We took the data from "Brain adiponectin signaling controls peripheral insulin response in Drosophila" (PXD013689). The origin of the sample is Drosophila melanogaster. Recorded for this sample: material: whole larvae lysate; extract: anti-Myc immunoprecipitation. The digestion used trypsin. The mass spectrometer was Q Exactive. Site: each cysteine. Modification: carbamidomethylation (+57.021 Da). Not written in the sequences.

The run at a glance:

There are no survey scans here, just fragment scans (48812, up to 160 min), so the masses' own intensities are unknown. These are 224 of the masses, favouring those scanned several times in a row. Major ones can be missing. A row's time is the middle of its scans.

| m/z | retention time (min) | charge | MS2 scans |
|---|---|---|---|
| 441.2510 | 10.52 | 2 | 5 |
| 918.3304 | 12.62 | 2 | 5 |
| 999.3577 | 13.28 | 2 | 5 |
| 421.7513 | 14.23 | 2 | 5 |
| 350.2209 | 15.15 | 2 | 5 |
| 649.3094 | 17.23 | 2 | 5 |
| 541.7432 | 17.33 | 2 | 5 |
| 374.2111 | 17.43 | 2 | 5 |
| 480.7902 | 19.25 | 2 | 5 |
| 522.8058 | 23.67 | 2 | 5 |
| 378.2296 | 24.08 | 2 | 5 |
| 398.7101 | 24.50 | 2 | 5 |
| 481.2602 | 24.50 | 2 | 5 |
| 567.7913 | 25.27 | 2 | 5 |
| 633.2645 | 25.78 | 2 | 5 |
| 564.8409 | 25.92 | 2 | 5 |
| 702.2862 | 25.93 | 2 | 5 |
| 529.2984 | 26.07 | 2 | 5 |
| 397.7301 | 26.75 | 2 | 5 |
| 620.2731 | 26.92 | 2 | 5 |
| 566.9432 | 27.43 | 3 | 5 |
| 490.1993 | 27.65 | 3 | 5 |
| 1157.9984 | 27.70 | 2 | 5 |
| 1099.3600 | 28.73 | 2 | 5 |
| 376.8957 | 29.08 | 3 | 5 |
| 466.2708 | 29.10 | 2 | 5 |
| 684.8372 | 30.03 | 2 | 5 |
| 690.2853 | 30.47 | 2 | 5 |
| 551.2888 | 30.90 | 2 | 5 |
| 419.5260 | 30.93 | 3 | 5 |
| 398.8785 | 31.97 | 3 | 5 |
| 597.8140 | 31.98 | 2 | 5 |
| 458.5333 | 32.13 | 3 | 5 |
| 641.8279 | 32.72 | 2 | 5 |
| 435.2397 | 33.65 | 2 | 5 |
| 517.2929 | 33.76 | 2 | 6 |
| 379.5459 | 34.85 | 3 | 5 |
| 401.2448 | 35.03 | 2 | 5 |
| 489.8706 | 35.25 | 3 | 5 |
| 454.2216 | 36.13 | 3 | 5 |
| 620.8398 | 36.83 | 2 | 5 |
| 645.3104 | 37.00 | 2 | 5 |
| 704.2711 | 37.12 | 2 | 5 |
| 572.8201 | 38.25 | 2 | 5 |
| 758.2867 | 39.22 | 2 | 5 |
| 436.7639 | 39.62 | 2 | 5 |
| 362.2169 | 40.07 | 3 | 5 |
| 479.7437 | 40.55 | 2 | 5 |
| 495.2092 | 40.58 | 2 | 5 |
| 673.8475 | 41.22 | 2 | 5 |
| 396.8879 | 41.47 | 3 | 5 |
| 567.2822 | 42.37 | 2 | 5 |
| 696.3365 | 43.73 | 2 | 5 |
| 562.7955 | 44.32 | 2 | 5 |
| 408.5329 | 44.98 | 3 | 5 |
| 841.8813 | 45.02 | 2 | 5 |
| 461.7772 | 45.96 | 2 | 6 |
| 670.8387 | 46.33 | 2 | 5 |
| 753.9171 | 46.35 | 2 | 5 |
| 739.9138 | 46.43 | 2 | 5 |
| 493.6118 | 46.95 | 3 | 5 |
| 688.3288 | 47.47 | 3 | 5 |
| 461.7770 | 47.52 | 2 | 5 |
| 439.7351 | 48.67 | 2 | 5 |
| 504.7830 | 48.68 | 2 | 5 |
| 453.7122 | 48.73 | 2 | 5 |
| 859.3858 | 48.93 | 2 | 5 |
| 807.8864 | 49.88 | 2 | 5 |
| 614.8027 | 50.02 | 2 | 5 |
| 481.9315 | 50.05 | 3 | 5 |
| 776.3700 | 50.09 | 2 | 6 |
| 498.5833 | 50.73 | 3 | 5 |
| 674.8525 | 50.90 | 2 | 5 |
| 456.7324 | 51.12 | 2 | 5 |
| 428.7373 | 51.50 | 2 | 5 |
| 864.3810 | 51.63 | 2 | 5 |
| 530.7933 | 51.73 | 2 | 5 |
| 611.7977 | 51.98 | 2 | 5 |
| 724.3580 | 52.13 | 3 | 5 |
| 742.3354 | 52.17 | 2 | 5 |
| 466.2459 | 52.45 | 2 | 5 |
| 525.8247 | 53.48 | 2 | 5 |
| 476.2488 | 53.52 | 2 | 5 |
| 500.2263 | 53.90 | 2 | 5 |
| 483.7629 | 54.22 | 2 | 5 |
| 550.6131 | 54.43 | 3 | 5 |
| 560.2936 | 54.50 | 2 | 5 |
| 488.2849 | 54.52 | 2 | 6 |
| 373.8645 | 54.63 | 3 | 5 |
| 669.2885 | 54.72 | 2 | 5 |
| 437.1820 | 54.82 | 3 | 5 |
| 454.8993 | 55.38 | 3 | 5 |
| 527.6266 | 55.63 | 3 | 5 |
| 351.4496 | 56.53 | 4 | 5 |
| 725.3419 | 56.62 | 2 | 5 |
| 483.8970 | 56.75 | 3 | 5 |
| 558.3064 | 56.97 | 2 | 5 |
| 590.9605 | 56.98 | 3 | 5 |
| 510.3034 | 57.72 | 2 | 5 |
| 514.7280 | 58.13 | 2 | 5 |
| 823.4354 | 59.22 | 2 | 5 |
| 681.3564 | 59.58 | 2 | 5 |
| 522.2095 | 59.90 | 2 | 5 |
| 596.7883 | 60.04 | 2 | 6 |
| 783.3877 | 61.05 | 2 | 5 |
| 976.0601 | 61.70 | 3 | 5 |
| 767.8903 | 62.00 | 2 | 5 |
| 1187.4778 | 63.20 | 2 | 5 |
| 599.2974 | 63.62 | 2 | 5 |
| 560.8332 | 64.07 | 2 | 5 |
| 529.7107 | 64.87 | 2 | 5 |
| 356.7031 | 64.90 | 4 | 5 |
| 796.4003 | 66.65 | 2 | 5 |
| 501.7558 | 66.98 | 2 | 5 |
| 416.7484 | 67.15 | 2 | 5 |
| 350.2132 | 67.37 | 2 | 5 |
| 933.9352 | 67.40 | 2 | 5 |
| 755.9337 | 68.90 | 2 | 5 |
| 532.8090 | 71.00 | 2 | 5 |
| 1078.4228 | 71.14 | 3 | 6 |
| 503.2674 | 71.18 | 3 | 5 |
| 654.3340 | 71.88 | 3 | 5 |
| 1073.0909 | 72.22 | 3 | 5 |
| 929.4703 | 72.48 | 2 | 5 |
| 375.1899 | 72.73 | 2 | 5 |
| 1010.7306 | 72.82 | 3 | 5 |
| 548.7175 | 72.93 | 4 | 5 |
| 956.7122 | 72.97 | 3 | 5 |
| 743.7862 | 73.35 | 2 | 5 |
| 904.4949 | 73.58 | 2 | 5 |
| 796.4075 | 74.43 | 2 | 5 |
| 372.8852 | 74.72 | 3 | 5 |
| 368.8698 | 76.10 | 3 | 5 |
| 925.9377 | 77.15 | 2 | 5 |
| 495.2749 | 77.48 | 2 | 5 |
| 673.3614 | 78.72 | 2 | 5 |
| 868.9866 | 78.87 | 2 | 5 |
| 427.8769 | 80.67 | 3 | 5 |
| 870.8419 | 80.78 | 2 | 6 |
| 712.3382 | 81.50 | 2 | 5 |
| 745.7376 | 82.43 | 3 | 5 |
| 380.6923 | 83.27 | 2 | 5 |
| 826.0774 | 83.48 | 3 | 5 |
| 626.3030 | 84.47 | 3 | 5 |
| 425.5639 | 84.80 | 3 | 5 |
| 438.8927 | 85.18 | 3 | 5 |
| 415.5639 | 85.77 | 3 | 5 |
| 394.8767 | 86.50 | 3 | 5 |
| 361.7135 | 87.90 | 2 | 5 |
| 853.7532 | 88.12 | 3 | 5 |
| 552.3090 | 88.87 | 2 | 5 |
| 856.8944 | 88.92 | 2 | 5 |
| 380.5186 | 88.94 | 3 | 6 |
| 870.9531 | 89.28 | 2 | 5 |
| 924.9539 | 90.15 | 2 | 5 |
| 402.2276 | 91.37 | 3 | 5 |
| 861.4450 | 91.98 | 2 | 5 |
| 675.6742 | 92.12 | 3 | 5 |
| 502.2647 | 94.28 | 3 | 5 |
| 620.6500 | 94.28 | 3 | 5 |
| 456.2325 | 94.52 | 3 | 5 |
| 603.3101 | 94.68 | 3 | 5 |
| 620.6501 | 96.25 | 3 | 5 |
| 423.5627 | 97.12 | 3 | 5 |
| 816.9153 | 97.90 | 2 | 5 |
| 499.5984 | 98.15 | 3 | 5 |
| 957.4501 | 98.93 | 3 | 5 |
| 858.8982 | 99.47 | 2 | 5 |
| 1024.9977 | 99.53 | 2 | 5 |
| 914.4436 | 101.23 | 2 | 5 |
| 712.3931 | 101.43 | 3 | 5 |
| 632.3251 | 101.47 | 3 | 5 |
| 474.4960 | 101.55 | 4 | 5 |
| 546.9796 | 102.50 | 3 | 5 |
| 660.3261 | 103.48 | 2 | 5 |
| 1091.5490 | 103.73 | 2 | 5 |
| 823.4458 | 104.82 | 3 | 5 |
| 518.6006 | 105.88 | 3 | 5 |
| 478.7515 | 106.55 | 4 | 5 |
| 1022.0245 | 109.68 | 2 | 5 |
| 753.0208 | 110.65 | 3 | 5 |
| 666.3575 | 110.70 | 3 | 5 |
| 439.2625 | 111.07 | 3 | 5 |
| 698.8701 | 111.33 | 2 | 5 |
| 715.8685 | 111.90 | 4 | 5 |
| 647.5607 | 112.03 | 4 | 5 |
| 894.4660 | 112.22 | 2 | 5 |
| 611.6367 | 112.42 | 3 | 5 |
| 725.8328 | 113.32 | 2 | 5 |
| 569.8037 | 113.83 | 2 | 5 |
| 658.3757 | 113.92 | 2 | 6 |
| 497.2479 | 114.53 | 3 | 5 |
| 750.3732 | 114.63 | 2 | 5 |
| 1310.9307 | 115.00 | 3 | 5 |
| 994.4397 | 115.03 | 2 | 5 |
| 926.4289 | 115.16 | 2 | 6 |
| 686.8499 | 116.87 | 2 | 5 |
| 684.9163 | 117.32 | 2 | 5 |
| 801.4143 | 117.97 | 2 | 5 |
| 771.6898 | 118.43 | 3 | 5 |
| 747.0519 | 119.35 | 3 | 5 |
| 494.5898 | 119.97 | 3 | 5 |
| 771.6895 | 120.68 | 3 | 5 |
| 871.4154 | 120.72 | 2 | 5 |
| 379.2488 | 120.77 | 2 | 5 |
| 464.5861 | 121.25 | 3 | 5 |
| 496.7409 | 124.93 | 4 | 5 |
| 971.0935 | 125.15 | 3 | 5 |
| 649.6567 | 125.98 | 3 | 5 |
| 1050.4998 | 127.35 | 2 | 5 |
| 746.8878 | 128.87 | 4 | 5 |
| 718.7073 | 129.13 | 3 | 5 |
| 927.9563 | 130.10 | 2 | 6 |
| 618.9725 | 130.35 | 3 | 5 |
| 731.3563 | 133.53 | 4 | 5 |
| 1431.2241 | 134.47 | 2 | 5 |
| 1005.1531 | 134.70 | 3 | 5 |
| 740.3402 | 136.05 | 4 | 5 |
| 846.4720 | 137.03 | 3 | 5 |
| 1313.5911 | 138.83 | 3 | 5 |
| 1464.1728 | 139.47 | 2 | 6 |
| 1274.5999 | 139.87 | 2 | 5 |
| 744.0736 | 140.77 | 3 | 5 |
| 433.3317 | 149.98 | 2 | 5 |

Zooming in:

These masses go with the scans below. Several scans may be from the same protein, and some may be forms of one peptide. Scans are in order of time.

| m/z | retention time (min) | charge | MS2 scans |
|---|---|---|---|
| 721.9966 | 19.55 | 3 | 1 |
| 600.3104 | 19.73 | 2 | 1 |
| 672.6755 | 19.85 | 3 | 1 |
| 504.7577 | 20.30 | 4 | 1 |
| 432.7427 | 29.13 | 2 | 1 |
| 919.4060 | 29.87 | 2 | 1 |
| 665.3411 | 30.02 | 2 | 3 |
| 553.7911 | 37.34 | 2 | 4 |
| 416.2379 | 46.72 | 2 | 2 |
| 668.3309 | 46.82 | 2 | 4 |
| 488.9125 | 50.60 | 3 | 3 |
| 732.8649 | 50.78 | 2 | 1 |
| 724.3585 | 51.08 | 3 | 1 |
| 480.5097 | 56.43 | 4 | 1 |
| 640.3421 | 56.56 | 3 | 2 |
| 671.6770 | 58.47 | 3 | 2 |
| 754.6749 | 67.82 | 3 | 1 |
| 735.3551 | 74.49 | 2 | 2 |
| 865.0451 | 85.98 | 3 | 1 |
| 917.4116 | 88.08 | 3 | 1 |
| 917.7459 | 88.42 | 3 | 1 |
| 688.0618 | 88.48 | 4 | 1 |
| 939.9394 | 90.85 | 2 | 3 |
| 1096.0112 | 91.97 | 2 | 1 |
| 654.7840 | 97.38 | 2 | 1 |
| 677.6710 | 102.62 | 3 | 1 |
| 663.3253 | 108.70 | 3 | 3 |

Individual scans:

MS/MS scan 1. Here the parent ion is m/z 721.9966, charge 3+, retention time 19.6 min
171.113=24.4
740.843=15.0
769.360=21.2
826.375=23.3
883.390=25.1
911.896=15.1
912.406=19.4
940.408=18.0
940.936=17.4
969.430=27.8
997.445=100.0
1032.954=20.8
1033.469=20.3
What each peak is: 740.843: y(16)++ | 769.360: y(17)++ +G | 826.375: y(19)++ +GG | 883.390: y(21)++ +GG | 911.896: y(22)++ +G | 940.408: y(23)++ +G | 997.445: y(25)++ +GG | 1032.954: y(26)++ +A | 171.113: b(2)+ +VA | 912.406: y(22)++ 13C
Likeliest peptide: VAGGGGGGGGGGSSGGNSSSGPSTSRR
Probability: 0.90

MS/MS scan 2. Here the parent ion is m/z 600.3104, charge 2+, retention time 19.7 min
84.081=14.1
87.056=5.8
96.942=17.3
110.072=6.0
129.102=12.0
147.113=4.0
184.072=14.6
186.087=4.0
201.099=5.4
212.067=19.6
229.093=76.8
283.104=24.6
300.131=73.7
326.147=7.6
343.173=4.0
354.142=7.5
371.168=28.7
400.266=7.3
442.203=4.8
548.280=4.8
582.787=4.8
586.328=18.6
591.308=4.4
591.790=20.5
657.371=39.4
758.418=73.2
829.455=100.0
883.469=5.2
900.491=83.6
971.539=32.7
What each peak is: 147.113: y(1)+ +K | 400.266: y(3)+ +RP | 586.328: y(5)+ +AD | 657.371: y(6)+ +A | 758.418: y(7)+ +T | 829.455: y(8)+ +A | 900.491: y(9)+ +A | 971.539: y(10)+ +A | 229.093: b(2)+ +NN | 300.131: b(3)+ +A | 371.168: b(4)+ +A | 442.203: b(5)+ +A | 129.102: y(1)-H2O+ | 883.469: y(9)-NH3+ | 212.067: b(2)-NH3+ | 283.104: b(3)-NH3+ | 354.142: b(4)-NH3+ | 87.056: a(1)+ | 201.099: a(2)+ | 343.173: a(4)+ | 591.308: prec-H2O++ | 591.790: prec-NH3++ | 186.087: internal NA | 84.081: K-NH3 immonium
Likeliest peptide: NNAAATAADRPK
Probability: 0.99

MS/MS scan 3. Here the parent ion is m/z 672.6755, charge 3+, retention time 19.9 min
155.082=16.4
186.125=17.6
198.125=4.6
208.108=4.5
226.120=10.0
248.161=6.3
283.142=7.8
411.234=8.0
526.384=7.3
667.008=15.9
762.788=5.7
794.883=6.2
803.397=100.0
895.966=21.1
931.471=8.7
What each peak is: 248.161: y(2)+ +TK | 803.397: y(16)++ | 895.966: y(18)++ +GK | 931.471: y(19)++ +A | 155.082: b(2)+ +GP | 226.120: b(3)+ +A | 283.142: b(4)+ +G | 411.234: b(5)+ +K | 794.883: y(16)-NH3++ | 208.108: b(3)-H2O+ | 198.125: a(3)+ | 667.008: prec-NH3+++ | 186.125: internal GK
Likeliest peptide: GPAGKPSQSRPSNTGGSTTTK
Probability: 0.90

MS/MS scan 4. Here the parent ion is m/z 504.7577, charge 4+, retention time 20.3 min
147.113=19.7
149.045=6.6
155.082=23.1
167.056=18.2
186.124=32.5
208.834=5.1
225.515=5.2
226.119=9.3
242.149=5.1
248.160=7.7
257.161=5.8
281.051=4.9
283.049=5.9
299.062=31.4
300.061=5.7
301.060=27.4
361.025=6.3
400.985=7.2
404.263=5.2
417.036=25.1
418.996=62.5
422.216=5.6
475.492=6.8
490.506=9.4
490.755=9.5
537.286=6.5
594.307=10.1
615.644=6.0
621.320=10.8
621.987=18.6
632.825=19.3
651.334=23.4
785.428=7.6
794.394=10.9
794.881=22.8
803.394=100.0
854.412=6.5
Same neutral mass as scan 3, at another charge and at about the same time. Shared peaks include scan 3's b(2)+, b(3)+, y(2)+ and y(16)++.
What each peak is: 147.113: y(1)+ +K | 248.160: y(2)+ +T | 537.286: y(5)+ +STT | 594.307: y(6)+ +G | 651.334: y(7)+ +G | 803.394: y(16)++ | 621.320: y(19)+++ +AGK | 490.506: y(20)++++ +P | 155.082: b(2)+ +GP | 226.119: b(3)+ +A | 632.825: b(13)++ | 422.216: b(13)+++ | 794.394: y(16)-H2O++ | 794.881: y(16)-NH3++ | 186.124: internal GK | 257.161: internal AGK | 490.755: y(20)++++ 13C
Likeliest peptide: GPAGKPSQSRPSNTGGSTTTK
Probability: 0.90

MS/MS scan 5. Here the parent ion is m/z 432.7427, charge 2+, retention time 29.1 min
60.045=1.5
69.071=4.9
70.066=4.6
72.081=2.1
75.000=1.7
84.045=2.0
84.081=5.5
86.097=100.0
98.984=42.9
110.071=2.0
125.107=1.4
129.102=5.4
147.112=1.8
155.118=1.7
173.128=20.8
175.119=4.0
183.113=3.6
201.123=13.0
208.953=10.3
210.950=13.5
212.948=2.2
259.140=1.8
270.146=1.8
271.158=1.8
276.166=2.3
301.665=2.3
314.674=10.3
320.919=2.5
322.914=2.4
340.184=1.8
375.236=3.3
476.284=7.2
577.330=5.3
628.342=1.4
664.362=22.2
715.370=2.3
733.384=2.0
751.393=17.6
What each peak is: 175.119: y(1)+ +R | 276.166: y(2)+ +T | 375.236: y(3)+ +V | 476.284: y(4)+ +T | 577.330: y(5)+ +T | 664.362: y(6)+ +S | 751.393: y(7)+ +S | 201.123: b(2)+ +IS | 259.140: y(2)-NH3+ | 733.384: y(7)-H2O+ | 183.113: b(2)-H2O+ | 270.146: b(3)-H2O+ | 173.128: a(2)+ | 60.045: S immonium | 72.081: V immonium | 86.097: L/I immonium
Likeliest peptide: ISSTTVTR
Probability: 0.99

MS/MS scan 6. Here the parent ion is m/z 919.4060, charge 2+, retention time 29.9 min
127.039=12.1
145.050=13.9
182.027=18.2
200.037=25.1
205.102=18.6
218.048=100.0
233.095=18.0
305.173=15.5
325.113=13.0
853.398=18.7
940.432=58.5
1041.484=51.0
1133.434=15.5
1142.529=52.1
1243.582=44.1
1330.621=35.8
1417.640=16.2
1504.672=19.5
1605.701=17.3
What each peak is: 853.398: y(8)+ | 940.432: y(9)+ +S | 1041.484: y(10)+ +T | 1142.529: y(11)+ +T | 1243.582: y(12)+ +T | 1330.621: y(13)+ +S | 1417.640: y(14)+ +S | 1504.672: y(15)+ +S | 1605.701: y(16)+ +T | 233.095: b(2)+ +TM | 205.102: a(2)+
Likeliest peptide: TMTSSSTTTSSSSTTNTR
Probability: 0.99

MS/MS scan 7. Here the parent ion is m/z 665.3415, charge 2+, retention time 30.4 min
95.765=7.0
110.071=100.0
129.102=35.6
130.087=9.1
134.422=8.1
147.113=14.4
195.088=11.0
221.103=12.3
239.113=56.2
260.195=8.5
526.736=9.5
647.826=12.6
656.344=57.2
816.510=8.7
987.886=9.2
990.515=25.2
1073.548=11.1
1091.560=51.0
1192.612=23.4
What each peak is: 147.113: y(1)+ +K | 260.195: y(2)+ +I | 990.515: y(10)+ | 1091.560: y(11)+ +T | 1192.612: y(12)+ +T | 239.113: b(2)+ +HT | 129.102: y(1)-H2O+ | 130.087: y(1)-NH3+ | 1073.548: y(11)-H2O+ | 221.103: b(2)-H2O+ | 526.736: b(11)-H2O++ | 110.071: H immonium
Likeliest peptide: HTTGGNVTSNTIK
Probability: 0.90

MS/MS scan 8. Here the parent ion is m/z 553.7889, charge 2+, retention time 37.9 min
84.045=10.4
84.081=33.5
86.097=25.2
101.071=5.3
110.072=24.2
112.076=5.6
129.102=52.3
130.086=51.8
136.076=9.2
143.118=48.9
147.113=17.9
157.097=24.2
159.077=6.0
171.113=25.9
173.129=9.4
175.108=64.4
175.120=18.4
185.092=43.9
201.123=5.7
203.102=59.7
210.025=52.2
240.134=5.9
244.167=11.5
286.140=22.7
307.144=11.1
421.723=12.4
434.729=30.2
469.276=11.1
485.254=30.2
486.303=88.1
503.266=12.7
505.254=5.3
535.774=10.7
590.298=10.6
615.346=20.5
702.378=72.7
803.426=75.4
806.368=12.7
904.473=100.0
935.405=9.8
What each peak is: 175.120: y(1)+ +R | 486.303: y(4)+ +PLT | 615.346: y(5)+ +E | 702.378: y(6)+ +S | 803.426: y(7)+ +T | 904.473: y(8)+ +T | 503.266: y(9)++ +T | 203.102: b(2)+ +TT | 469.276: y(4)-NH3+ | 185.092: b(2)-H2O+ | 286.140: b(3)-H2O+ | 175.108: a(2)+ | 84.045: E-H2O immonium | 86.097: L/I immonium
Likeliest peptide: TTTTSEPLTR
Probability: 0.99

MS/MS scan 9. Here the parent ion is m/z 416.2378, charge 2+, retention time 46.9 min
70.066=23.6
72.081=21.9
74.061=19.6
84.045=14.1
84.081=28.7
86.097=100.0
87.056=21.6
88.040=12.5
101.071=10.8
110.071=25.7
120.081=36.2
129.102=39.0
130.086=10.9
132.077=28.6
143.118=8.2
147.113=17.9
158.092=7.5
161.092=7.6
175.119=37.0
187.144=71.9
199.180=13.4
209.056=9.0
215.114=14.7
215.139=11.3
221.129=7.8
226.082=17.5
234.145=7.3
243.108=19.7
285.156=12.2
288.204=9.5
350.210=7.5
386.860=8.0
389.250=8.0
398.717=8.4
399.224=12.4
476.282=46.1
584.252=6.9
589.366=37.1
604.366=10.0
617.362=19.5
What each peak is: 175.119: y(1)+ +R | 288.204: y(2)+ +L | 389.250: y(3)+ +T | 476.282: y(4)+ +S | 589.366: y(5)+ +L | 243.108: b(2)+ +NQ | 158.092: y(1)-NH3+ | 350.210: y(6)-H2O++ | 226.082: b(2)-NH3+ | 87.056: a(1)+ | 215.114: a(2)+ | 74.061: T immonium | 84.045: Q-NH3 immonium | 86.097: L/I immonium | 101.071: Q immonium
Likeliest peptide: NQLSTLR
Probability: 0.90

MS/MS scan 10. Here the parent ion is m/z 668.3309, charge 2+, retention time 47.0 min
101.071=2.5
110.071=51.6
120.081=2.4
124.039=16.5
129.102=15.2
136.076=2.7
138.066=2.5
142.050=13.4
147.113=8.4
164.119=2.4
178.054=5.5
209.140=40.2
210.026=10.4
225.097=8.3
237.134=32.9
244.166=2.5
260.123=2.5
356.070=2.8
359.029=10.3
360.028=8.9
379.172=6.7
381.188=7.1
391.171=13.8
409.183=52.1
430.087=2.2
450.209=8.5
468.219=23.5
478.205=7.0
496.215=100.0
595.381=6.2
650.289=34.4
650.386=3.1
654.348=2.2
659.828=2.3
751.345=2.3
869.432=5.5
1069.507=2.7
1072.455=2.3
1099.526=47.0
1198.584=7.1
What each peak is: 147.113: y(1)+ +K | 654.348: y(6)+ | 869.432: y(8)+ +SQ | 1099.526: y(10)+ +TE | 1198.584: y(11)+ +V | 237.134: b(2)+ +HV | 129.102: y(1)-H2O+ | 751.345: b(7)-H2O+ | 1072.455: b(10)-H2O+ | 209.140: a(2)+ | 101.071: Q immonium | 110.071: H immonium | 120.081: F immonium
Likeliest peptide: HVTESQSFSSVK
Probability: 0.90

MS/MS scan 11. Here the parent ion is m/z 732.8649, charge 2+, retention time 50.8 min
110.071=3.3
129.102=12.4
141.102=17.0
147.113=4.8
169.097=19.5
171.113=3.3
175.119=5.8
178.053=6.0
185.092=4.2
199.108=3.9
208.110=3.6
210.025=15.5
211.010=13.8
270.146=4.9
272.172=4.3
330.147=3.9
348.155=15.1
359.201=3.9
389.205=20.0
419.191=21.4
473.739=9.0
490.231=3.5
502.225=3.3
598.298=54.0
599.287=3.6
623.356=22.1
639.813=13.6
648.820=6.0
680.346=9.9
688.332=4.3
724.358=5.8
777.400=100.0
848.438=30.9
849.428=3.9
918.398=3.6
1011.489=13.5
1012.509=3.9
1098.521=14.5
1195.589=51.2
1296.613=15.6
What each peak is: 175.119: y(1)+ +R | 272.172: y(2)+ +P | 359.201: y(3)+ +S | 680.346: y(6)+ +PSH | 777.400: y(7)+ +P | 389.205: y(7)++ | 848.438: y(8)+ +A | 1011.489: y(9)+ +Y | 1098.521: y(10)+ +S | 1195.589: y(11)+ +P | 598.298: y(11)++ | 1296.613: y(12)+ +T | 648.820: y(12)++ | 169.097: b(2)+ +AP | 270.146: b(3)+ +T | 688.332: b(7)+ | 639.813: y(12)-H2O++ | 599.287: b(6)-H2O+ | 141.102: a(2)+ | 724.358: prec-NH3++ | 171.113: internal PT-CO | 185.092: internal PS | 199.108: internal PT | 330.147: internal PSY-H2O | 348.155: internal PSY | 419.191: internal PSYA | 110.071: H immonium
Likeliest peptide: APTPSYAPPSHSPR
Probability: 0.99

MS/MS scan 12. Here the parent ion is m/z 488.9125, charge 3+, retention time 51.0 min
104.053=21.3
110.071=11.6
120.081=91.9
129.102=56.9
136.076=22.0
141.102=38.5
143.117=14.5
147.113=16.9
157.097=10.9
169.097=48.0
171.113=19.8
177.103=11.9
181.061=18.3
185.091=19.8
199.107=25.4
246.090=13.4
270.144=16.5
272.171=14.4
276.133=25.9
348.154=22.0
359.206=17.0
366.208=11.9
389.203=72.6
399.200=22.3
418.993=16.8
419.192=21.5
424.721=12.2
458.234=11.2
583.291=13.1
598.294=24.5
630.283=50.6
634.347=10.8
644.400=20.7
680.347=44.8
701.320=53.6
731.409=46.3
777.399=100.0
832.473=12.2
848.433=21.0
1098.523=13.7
The same neutral mass as scan 11, at another charge and at about the same time. The peaks in common include scan 11's y(2)+, y(3)+, y(6)+, y(7)+, y(7)++, y(8)+, y(10)+ and y(11)++.
What each peak is: 272.171: y(2)+ +PR | 359.206: y(3)+ +S | 583.291: y(5)+ +SH | 680.347: y(6)+ +P | 777.399: y(7)+ +P | 389.203: y(7)++ | 848.433: y(8)+ +A | 424.721: y(8)++ | 1098.523: y(10)+ +SY | 598.294: y(11)++ +P | 399.200: y(11)+++ | 169.097: b(2)+ +AP | 270.144: b(3)+ +T | 141.102: a(2)+ | 157.097: internal PS-CO | 171.113: internal PT-CO | 185.091: internal PS | 199.107: internal PT | 348.154: internal PSY | 419.192: internal PSYA | 110.071: H immonium | 136.076: Y immonium
Likeliest peptide: APTPSYAPPSHSPR
Probability: 0.99

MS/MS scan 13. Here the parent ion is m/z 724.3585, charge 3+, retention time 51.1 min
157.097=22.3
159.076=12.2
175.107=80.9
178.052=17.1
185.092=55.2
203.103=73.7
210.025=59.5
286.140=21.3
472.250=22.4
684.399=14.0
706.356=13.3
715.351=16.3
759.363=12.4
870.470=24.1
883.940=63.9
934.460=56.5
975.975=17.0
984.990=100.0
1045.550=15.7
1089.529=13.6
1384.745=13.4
What each peak is: 472.250: y(4)+ | 684.399: y(6)+ +VL | 870.470: y(8)+ +GE | 883.940: y(16)++ | 934.460: y(17)++ +T | 984.990: y(18)++ +T | 203.103: b(2)+ +TT | 1089.529: b(10)+ | 975.975: y(18)-H2O++ | 185.092: b(2)-H2O+ | 286.140: b(3)-H2O+ | 175.107: a(2)+
Likeliest peptide: TTTTSTRPDQPDGEVLHTSK
Probability: 0.90

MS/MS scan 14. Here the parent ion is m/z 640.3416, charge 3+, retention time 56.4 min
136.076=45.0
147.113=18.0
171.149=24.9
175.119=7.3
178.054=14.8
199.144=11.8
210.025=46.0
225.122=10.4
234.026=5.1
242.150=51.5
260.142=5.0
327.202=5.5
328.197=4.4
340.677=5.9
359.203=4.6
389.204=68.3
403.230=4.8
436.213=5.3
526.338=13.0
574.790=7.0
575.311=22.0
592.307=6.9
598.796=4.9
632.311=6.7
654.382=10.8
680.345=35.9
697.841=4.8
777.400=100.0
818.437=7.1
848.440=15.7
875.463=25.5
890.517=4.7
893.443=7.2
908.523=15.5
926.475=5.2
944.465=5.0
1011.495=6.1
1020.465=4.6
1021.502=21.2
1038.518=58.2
Relative to scan 12, this peptide measures about 454.29 Da heavier. Shared peaks include scan 12's y(3)+, y(6)+, y(7)+, y(7)++ and y(8)+.
What each peak is: 175.119: y(1)+ +R | 359.203: y(3)+ +SP | 680.345: y(6)+ +PSH | 340.677: y(6)++ | 777.400: y(7)+ +P | 389.204: y(7)++ | 848.440: y(8)+ +A | 1011.495: y(9)+ +Y | 199.144: b(2)+ +VV | 327.202: b(3)+ +Q | 526.338: b(5)+ +KA | 908.523: b(9)+ | 890.517: b(9)-H2O+ | 171.149: a(2)+ | 328.197: internal QKA | 136.076: Y immonium
Likeliest peptide: VVQKAPTPSYAPPSHSPR
Probability: 0.99
Likely interfering peptide: IQYGGSVTAANAK (2+), giving 147.113: y(1)+ | 242.150: b(2)+ | 403.230: y(4)+ | 575.311: y(6)+ | 818.437: y(9)+ | 875.463: y(10)+ | 1038.518: y(11)+

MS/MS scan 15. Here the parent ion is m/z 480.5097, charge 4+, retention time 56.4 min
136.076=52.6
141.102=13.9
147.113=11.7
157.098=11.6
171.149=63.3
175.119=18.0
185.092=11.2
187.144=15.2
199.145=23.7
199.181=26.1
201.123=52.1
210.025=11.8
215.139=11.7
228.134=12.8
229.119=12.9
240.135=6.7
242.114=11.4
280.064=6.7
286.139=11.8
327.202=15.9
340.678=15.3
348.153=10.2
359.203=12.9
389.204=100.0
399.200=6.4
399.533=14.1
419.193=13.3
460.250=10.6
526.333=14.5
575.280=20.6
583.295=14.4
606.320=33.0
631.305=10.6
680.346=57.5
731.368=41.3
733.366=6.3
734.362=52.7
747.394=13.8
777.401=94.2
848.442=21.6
Same neutral mass as scan 14, in a different charge state and at about the same time. The peaks in common include scan 14's b(5)+, y(1)+, y(3)+, y(6)+, y(6)++, y(7)+, y(7)++ and y(8)+.
What each peak is: 175.119: y(1)+ +R | 359.203: y(3)+ +SP | 583.295: y(5)+ +SH | 680.346: y(6)+ +P | 340.678: y(6)++ | 777.401: y(7)+ +P | 389.204: y(7)++ | 848.442: y(8)+ +A | 399.200: y(11)+++ +PSY | 199.145: b(2)+ +VV | 327.202: b(3)+ +Q | 526.333: b(5)+ +KA | 171.149: a(2)+ | 157.098: internal PS-CO | 185.092: internal PS | 228.134: internal VQ | 348.153: internal PSY | 419.193: internal PSYA | 136.076: Y immonium
Likeliest peptide: VVQKAPTPSYAPPSHSPR
Probability: 0.99
Likely interfering peptide: DLGVDTSPR (2+), giving 229.119: b(2)+ | 286.139: b(3)+ | 460.250: y(4)+ | 575.280: y(5)+ | 731.368: y(7)+

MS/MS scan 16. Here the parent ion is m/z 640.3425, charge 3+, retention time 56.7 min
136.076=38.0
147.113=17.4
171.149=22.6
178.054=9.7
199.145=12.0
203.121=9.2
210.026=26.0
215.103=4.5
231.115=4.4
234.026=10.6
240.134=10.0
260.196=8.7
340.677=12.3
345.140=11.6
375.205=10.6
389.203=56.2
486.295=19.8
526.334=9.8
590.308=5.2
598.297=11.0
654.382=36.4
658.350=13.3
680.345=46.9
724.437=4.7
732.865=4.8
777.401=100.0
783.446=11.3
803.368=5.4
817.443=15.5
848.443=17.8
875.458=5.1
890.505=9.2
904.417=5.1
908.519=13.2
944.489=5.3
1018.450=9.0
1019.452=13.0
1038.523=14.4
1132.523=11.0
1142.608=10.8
The same precursor as scan 14 and at about the same time. The peaks in common include scan 14's b(2)+, b(5)+, b(9)+, y(6)+, y(6)++, y(7)+, y(7)++ and y(8)+.
What each peak is: 680.345: y(6)+ | 340.677: y(6)++ | 777.401: y(7)+ +P | 389.203: y(7)++ | 848.443: y(8)+ +A | 598.297: y(11)++ +PSY | 732.865: y(14)++ +APT | 199.145: b(2)+ +VV | 526.334: b(5)+ +QKA | 724.437: b(7)+ +PT | 908.519: b(9)+ +PS | 890.505: b(9)-H2O+ | 171.149: a(2)+ | 136.076: Y immonium
Likeliest peptide: VVQKAPTPSYAPPSHSPR
Probability: 0.90

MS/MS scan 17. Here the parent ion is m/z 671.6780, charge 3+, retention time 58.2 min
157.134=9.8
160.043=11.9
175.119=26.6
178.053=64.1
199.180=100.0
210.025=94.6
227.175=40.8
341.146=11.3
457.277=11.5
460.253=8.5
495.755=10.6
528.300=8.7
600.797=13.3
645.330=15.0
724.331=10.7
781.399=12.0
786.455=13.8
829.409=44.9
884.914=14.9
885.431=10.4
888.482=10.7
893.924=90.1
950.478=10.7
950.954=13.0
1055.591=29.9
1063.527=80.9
What each peak is: 175.119: y(1)+ +R | 460.253: y(4)+ +STP | 781.399: y(7)+ +PSH | 1063.527: y(10)+ +PNA | 600.797: y(11)++ +H | 829.409: y(15)++ | 893.924: y(16)++ +E | 227.175: b(2)+ +II | 950.478: b(8)+ | 884.914: y(16)-H2O++ | 885.431: y(16)-NH3++ | 199.180: a(2)+
Likeliest peptide: IIETQVEHPNAPSHSTPR
Probability: 0.90

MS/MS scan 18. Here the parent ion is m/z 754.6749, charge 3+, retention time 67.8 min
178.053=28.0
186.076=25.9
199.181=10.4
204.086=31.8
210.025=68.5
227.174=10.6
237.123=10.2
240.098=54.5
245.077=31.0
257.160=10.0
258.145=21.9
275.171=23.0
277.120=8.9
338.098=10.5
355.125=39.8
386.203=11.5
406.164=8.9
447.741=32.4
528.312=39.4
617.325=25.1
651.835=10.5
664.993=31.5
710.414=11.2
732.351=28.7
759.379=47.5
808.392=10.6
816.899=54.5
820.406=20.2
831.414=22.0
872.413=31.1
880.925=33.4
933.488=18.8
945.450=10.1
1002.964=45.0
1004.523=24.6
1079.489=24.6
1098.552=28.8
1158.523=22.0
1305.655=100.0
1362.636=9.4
What each peak is: 275.171: y(2)+ +QK | 617.325: y(5)+ +NVE | 732.351: y(6)+ +D | 831.414: y(7)+ +V | 651.835: y(11)++ | 759.379: y(13)++ +SQ | 816.899: y(14)++ +D | 880.925: y(15)++ +Q | 945.450: y(16)++ +E | 1002.964: y(17)++ +D | 257.160: y(2)-H2O+ | 258.145: y(2)-NH3+ | 386.203: y(3)-H2O+ | 808.392: y(14)-NH3++ | 872.413: y(15)-NH3++ | 240.098: b(2)-H2O+ | 355.125: b(3)-H2O+ | 245.077: internal DE
Likeliest peptide: EQDEQDSQTRDVVDNVEQK
Probability: 0.99

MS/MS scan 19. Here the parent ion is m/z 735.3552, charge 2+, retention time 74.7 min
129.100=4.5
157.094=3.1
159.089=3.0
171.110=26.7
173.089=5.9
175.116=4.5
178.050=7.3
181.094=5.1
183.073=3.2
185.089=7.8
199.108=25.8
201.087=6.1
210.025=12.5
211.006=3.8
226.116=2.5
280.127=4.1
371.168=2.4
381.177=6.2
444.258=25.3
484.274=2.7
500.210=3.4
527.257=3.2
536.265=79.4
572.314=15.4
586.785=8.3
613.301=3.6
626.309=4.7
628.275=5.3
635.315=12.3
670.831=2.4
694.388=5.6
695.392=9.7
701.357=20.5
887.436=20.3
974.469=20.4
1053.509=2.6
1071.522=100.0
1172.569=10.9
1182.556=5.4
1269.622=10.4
What each peak is: 444.258: y(4)+ | 572.314: y(5)+ +Q | 701.357: y(6)+ +E | 887.436: y(7)+ +W | 974.469: y(8)+ +S | 1071.522: y(9)+ +P | 536.265: y(9)++ | 1172.569: y(10)+ +T | 586.785: y(10)++ | 1269.622: y(11)+ +P | 635.315: y(11)++ | 670.831: y(12)++ +A | 201.087: b(2)+ +EA | 1053.509: y(9)-H2O+ | 527.257: y(9)-H2O++ | 626.309: y(11)-H2O++ | 280.127: b(3)-H2O+ | 381.177: b(4)-H2O+ | 199.108: internal PT | 371.168: internal PSW | 628.275: internal PSWEQ
Likeliest peptide: EAPTPSWEQPATR
Probability: 0.99

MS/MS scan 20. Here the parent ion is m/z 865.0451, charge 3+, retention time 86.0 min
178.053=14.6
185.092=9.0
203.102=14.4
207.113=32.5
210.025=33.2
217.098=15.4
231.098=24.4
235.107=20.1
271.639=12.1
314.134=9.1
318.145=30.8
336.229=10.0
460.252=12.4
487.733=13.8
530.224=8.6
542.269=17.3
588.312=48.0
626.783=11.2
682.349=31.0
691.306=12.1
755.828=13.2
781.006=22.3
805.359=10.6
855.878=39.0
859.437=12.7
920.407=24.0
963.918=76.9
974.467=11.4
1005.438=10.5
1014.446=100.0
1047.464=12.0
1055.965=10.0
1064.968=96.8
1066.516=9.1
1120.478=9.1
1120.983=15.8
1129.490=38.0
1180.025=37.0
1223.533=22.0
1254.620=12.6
What each peak is: 460.252: y(4)+ | 588.312: y(5)+ +Q | 859.437: y(7)+ +RD | 974.467: y(8)+ +D | 487.733: y(8)++ | 626.783: y(10)++ +YD | 691.306: y(11)++ +E | 755.828: y(12)++ +E | 805.359: y(13)++ +V | 855.878: y(14)++ +T | 920.407: y(15)++ +E | 963.918: y(16)++ +S | 1014.446: y(17)++ +T | 1064.968: y(18)++ +T | 1129.490: y(19)++ +E | 1180.025: y(20)++ +T | 1223.533: y(21)++ +S | 235.107: b(2)+ +FS | 1005.438: y(17)-H2O++ | 1055.965: y(18)-H2O++ | 1120.478: y(19)-H2O++ | 1120.983: y(19)-NH3++ | 217.098: b(2)-H2O+ | 318.145: b(3)-H2O+ | 207.113: a(2)+ | 185.092: internal TT-H2O | 203.102: internal TT | 231.098: internal TE
Likeliest peptide: FSTETTSETVEEYDDRDQPTSR
Probability: 0.99

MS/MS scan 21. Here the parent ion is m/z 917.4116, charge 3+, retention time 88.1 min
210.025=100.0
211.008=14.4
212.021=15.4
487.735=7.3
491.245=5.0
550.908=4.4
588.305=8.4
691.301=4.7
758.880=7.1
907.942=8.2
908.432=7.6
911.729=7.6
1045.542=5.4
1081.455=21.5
What each peak is: 588.305: y(5)+ | 487.735: y(8)++ +DRD | 691.301: y(11)++ +EYD | 1081.455: b(18)++
Likeliest peptide: RFSTETTSETVEEYDDRDQPTSR selected as M+1
Probability: 0.60
Runners-up: another sequence or form (0.40)

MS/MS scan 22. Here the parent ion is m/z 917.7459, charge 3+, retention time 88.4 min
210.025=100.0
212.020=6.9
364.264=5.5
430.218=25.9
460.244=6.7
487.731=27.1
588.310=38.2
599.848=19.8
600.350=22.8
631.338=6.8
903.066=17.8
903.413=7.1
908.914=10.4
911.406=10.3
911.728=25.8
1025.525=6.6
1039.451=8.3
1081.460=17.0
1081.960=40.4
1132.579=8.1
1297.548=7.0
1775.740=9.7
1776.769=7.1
What each peak is: 460.244: y(4)+ | 588.310: y(5)+ +Q | 430.218: y(7)++ +RD | 487.731: y(8)++ +D | 1039.451: b(9)+ | 1775.740: b(15)+ | 1081.460: b(18)++ +DRD | 911.406: prec-NH3+++ | 1081.960: b(18)++ 13C
Likeliest peptide: RFSTETTSETVEEYDDRDQPTSR selected as M+2
Probability: 0.60
Runners-up: another sequence or form (0.40)

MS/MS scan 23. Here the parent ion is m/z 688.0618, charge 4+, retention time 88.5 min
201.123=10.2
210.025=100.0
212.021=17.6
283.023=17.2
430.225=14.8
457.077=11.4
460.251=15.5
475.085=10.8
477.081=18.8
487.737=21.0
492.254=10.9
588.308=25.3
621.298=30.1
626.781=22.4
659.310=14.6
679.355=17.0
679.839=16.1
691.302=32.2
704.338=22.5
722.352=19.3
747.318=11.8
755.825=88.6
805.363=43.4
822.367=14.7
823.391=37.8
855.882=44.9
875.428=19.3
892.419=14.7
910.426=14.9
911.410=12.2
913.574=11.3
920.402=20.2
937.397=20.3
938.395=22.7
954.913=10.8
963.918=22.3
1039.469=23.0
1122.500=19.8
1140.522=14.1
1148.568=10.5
Relative to scan 20, this peptide measures about 156.10 Da heavier. Recurring here: that scan's y(8)++, y(10)++, y(11)++, y(12)++, y(13)++, y(14)++, y(15)++ and y(16)++.
What each peak is: 460.251: y(4)+ | 588.308: y(5)+ +Q | 430.225: y(7)++ +RD | 487.737: y(8)++ +D | 626.781: y(10)++ +YD | 691.302: y(11)++ +E | 755.825: y(12)++ +E | 805.363: y(13)++ +V | 855.882: y(14)++ +T | 920.402: y(15)++ +E | 963.918: y(16)++ +S | 492.254: b(4)+ | 621.298: b(5)+ +E | 722.352: b(6)+ +T | 823.391: b(7)+ +T | 910.426: b(8)+ +S | 1039.469: b(9)+ +E | 1140.522: b(10)+ +T | 747.318: y(12)-NH3++ | 954.913: y(16)-H2O++ | 704.338: b(6)-H2O+ | 892.419: b(8)-H2O+ | 1122.500: b(10)-H2O+ | 201.123: internal TV
Likeliest peptide: RFSTETTSETVEEYDDRDQPTSR
Probability: 0.99

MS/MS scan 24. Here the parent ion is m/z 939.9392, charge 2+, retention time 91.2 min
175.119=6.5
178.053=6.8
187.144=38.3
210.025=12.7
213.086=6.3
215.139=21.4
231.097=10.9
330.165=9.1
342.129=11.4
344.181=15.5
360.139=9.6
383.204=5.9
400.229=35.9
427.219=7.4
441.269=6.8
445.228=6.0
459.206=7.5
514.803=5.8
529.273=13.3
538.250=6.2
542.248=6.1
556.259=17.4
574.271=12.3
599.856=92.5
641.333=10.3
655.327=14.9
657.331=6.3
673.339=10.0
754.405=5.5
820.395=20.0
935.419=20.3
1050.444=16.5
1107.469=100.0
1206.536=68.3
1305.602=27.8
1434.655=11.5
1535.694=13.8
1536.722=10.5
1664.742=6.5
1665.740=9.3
What each peak is: 175.119: y(1)+ +R | 400.229: y(3)+ +PQ | 529.273: y(4)+ +E | 657.331: y(5)+ +Q | 820.395: y(6)+ +Y | 935.419: y(7)+ +D | 1050.444: y(8)+ +D | 1107.469: y(9)+ +G | 1206.536: y(10)+ +V | 1305.602: y(11)+ +V | 1434.655: y(12)+ +E | 1535.694: y(13)+ +T | 1664.742: y(14)+ +E | 215.139: b(2)+ +TI | 344.181: b(3)+ +E | 445.228: b(4)+ +T | 574.271: b(5)+ +E | 673.339: b(6)+ +V | 383.204: y(3)-NH3+ | 427.219: b(4)-H2O+ | 556.259: b(5)-H2O+ | 655.327: b(6)-H2O+ | 754.405: b(7)-H2O+ | 187.144: a(2)+ | 213.086: internal ET-H2O | 231.097: internal ET | 330.165: internal TEV | 342.129: internal ETE-H2O | 360.139: internal ETE | 459.206: internal ETEV | 1665.740: y(14)+ 13C
Likeliest peptide: TIETEVVGDDYQEPQR
Probability: 0.99

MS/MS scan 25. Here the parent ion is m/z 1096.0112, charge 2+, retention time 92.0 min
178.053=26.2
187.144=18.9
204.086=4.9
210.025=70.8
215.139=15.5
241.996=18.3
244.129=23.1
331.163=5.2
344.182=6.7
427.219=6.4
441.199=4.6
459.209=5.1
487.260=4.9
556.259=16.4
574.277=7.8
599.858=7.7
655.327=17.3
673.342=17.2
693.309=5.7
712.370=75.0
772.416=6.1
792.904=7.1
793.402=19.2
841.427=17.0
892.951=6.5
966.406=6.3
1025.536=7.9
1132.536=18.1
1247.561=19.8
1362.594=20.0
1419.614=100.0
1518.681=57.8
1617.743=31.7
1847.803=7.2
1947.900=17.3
Against scan 24, this peptide measures about 312.14 Da heavier. Recurring here: that scan's b(2)+, b(3)+, b(5)+ and b(6)+. Moved by the same mass: that scan's y(1)+ to 487.260 (y(4)+ here), y(3)+ to 712.370 (y(6)+ here), y(4)+ to 841.427 (y(7)+ here), y(6)+ to 1132.536 (y(9)+ here), y(7)+ to 1247.561 (y(10)+ here).
What each peak is: 244.129: y(2)+ +PQ | 331.163: y(3)+ +S | 487.260: y(4)+ +R | 712.370: y(6)+ +PQ | 841.427: y(7)+ +E | 1132.536: y(9)+ +YQ | 1247.561: y(10)+ +D | 1362.594: y(11)+ +D | 1419.614: y(12)+ +G | 1518.681: y(13)+ +V | 1617.743: y(14)+ +V | 215.139: b(2)+ +TI | 344.182: b(3)+ +E | 574.277: b(5)+ +TE | 673.342: b(6)+ +V | 772.416: b(7)+ +V | 1947.900: b(17)+ | 427.219: b(4)-H2O+ | 556.259: b(5)-H2O+ | 655.327: b(6)-H2O+ | 187.144: a(2)+ | 459.209: internal ETEV
Likeliest peptide: TIETEVVGDDYQEPQRSPQ
Probability: 0.99

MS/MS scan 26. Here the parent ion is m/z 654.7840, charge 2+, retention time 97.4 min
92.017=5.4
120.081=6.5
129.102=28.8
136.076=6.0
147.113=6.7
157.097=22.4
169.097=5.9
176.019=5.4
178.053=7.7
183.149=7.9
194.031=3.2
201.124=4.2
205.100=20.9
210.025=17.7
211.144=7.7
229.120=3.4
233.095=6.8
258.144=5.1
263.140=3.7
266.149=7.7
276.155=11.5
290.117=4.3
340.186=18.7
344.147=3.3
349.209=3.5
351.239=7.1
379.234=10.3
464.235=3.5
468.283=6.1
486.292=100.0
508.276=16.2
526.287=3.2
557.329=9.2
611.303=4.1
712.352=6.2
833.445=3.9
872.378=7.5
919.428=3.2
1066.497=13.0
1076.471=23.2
What each peak is: 147.113: y(1)+ +K | 349.209: y(3)+ +TT | 464.235: y(4)+ +D | 611.303: y(5)+ +F | 712.352: y(6)+ +T | 872.378: y(7)+ +C | 1076.471: y(9)+ +GF | 233.095: b(2)+ +TM | 290.117: b(3)+ +G | 129.102: y(1)-H2O+ | 205.100: a(2)+ | 120.081: F immonium
Likeliest peptide: TMGFCTFDTTK
Probability: 0.99

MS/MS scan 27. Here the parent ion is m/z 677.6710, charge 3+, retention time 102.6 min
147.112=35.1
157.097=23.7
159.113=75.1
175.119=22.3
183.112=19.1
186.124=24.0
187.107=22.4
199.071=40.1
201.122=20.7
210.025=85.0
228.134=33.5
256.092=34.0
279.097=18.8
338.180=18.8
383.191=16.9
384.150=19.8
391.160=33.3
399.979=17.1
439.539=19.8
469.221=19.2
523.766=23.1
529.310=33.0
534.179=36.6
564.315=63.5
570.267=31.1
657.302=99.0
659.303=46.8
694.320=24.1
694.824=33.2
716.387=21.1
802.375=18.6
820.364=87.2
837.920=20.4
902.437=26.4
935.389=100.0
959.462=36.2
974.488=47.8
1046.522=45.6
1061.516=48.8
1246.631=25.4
What each peak is: 147.112: y(1)+ +K | 974.488: y(8)+ | 1061.516: y(9)+ +S | 1246.631: y(11)+ +GK | 837.920: y(15)++ | 902.437: y(16)++ +E | 959.462: y(17)++ +N | 228.134: b(2)+ +IN
Likeliest peptide: INEADLEGKSPEEVEMLK
Probability: 0.90

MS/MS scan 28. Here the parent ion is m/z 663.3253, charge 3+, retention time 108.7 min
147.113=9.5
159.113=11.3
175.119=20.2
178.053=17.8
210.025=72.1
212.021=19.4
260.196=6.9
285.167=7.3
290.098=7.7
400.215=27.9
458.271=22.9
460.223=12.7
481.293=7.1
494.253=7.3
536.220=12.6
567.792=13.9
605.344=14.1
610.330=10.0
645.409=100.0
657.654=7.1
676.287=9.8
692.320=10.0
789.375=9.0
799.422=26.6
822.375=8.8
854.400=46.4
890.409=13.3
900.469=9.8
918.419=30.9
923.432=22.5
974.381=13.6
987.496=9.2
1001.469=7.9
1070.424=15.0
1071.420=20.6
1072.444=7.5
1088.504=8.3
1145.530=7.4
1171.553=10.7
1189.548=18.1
What each peak is: 175.119: y(1)+ +R | 458.271: y(4)+ +PSV | 605.344: y(5)+ +F | 799.422: y(7)+ +HG | 400.215: y(7)++ | 900.469: y(8)+ +T | 987.496: y(9)+ +S | 494.253: y(9)++ | 567.792: y(10)++ +F | 285.167: b(2)+ +RQ | 481.293: b(4)+ +PV | 610.330: b(5)+ +E | 854.400: b(7)+ +ED | 1001.469: b(8)+ +F | 1088.504: b(9)+ +S | 1189.548: b(10)+ +T | 692.320: b(12)++ +HG | 1171.553: b(10)-H2O+ | 657.654: prec-NH3+++
Likeliest peptide: RQPVEEDFSTHGFPSVR
Probability: 0.99

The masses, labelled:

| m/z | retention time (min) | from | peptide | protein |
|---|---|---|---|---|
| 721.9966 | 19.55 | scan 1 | VAGGGGGGGGGGSSGGNSSSGPSTSRR | ytr |
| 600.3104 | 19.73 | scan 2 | NNAAATAADRPK | ytr |
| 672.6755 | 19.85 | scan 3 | GPAGKPSQSRPSNTGGSTTTK | Uncharacterized protein, isoform T (M9PDW8) |
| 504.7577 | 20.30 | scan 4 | GPAGKPSQSRPSNTGGSTTTK | Uncharacterized protein, isoform T (M9PDW8) |
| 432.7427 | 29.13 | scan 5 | ISSTTVTR | Uncharacterized protein, isoform T (M9PDW8) |
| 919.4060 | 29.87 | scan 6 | TMTSSSTTTSSSSTTNTR | Uncharacterized protein, isoform T (M9PDW8) |
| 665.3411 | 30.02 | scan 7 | HTTGGNVTSNTIK | Uncharacterized protein, isoform T (M9PDW8) |
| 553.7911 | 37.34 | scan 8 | TTTTSEPLTR | Uncharacterized protein, isoform T (M9PDW8) |
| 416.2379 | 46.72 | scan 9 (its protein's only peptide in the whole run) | NQLSTLR | Vps24 (rests on one peptide) |
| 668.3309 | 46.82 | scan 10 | HVTESQSFSSVK | Uncharacterized protein, isoform T (M9PDW8) |
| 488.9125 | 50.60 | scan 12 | APTPSYAPPSHSPR | Uncharacterized protein, isoform T (M9PDW8) |
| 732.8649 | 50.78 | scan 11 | APTPSYAPPSHSPR | Uncharacterized protein, isoform T (M9PDW8) |
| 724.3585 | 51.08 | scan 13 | TTTTSTRPDQPDGEVLHTSK | Uncharacterized protein, isoform T (M9PDW8) |
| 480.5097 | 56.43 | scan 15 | VVQKAPTPSYAPPSHSPR | Uncharacterized protein, isoform T (M9PDW8) |
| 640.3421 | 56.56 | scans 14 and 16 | VVQKAPTPSYAPPSHSPR | Uncharacterized protein, isoform T (M9PDW8) |
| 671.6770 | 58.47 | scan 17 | IIETQVEHPNAPSHSTPR | Uncharacterized protein, isoform T (M9PDW8) |
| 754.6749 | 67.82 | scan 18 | EQDEQDSQTRDVVDNVEQK | Uncharacterized protein, isoform T (M9PDW8) |
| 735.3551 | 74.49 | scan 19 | EAPTPSWEQPATR | Uncharacterized protein, isoform T (M9PDW8) |
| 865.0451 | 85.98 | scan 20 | FSTETTSETVEEYDDRDQPTSR | Uncharacterized protein, isoform T (M9PDW8) |
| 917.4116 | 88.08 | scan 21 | RFSTETTSETVEEYDDRDQPTSR selected as M+1 (uncertain) | Uncharacterized protein, isoform T (M9PDW8), if the peptide is right |
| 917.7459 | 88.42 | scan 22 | RFSTETTSETVEEYDDRDQPTSR selected as M+2 (uncertain) | Uncharacterized protein, isoform T (M9PDW8), if the peptide is right |
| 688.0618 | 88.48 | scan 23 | RFSTETTSETVEEYDDRDQPTSR | Uncharacterized protein, isoform T (M9PDW8) |
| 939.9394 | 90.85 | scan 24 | TIETEVVGDDYQEPQR | Uncharacterized protein, isoform T (M9PDW8) |
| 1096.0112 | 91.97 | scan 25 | TIETEVVGDDYQEPQRSPQ | Uncharacterized protein, isoform T (M9PDW8) |
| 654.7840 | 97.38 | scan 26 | TMGFCTFDTTK | ytr |
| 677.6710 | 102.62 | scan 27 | INEADLEGKSPEEVEMLK | ytr |
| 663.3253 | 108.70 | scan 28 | RQPVEEDFSTHGFPSVR | Uncharacterized protein, isoform T (M9PDW8) |

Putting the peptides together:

- Scans 1, 2, 26 and 27: 4 peptides of U4/U6.U5 small nuclear ribonucleoprotein 27 kDa protein (ytr, Q8I7W6). These scans cover residues 86-112 and 116-156 of its 194 residues.
- Scans 3, 4, 5, 6, 7, 8, 10, 11, 12, 13, 14, 15, 16, 17, 18, 19, 20, 23, 24, 25 and 28: 17 peptides of Uncharacterized protein, isoform T (CG3950, M9PDW8). These scans cover residues 425-455, 460-500, 556-574, 578-627, 644-661, 680-710, 779-799 and 2807-2824 of its 5182 residues. Scans 21 and 22 may belong here too.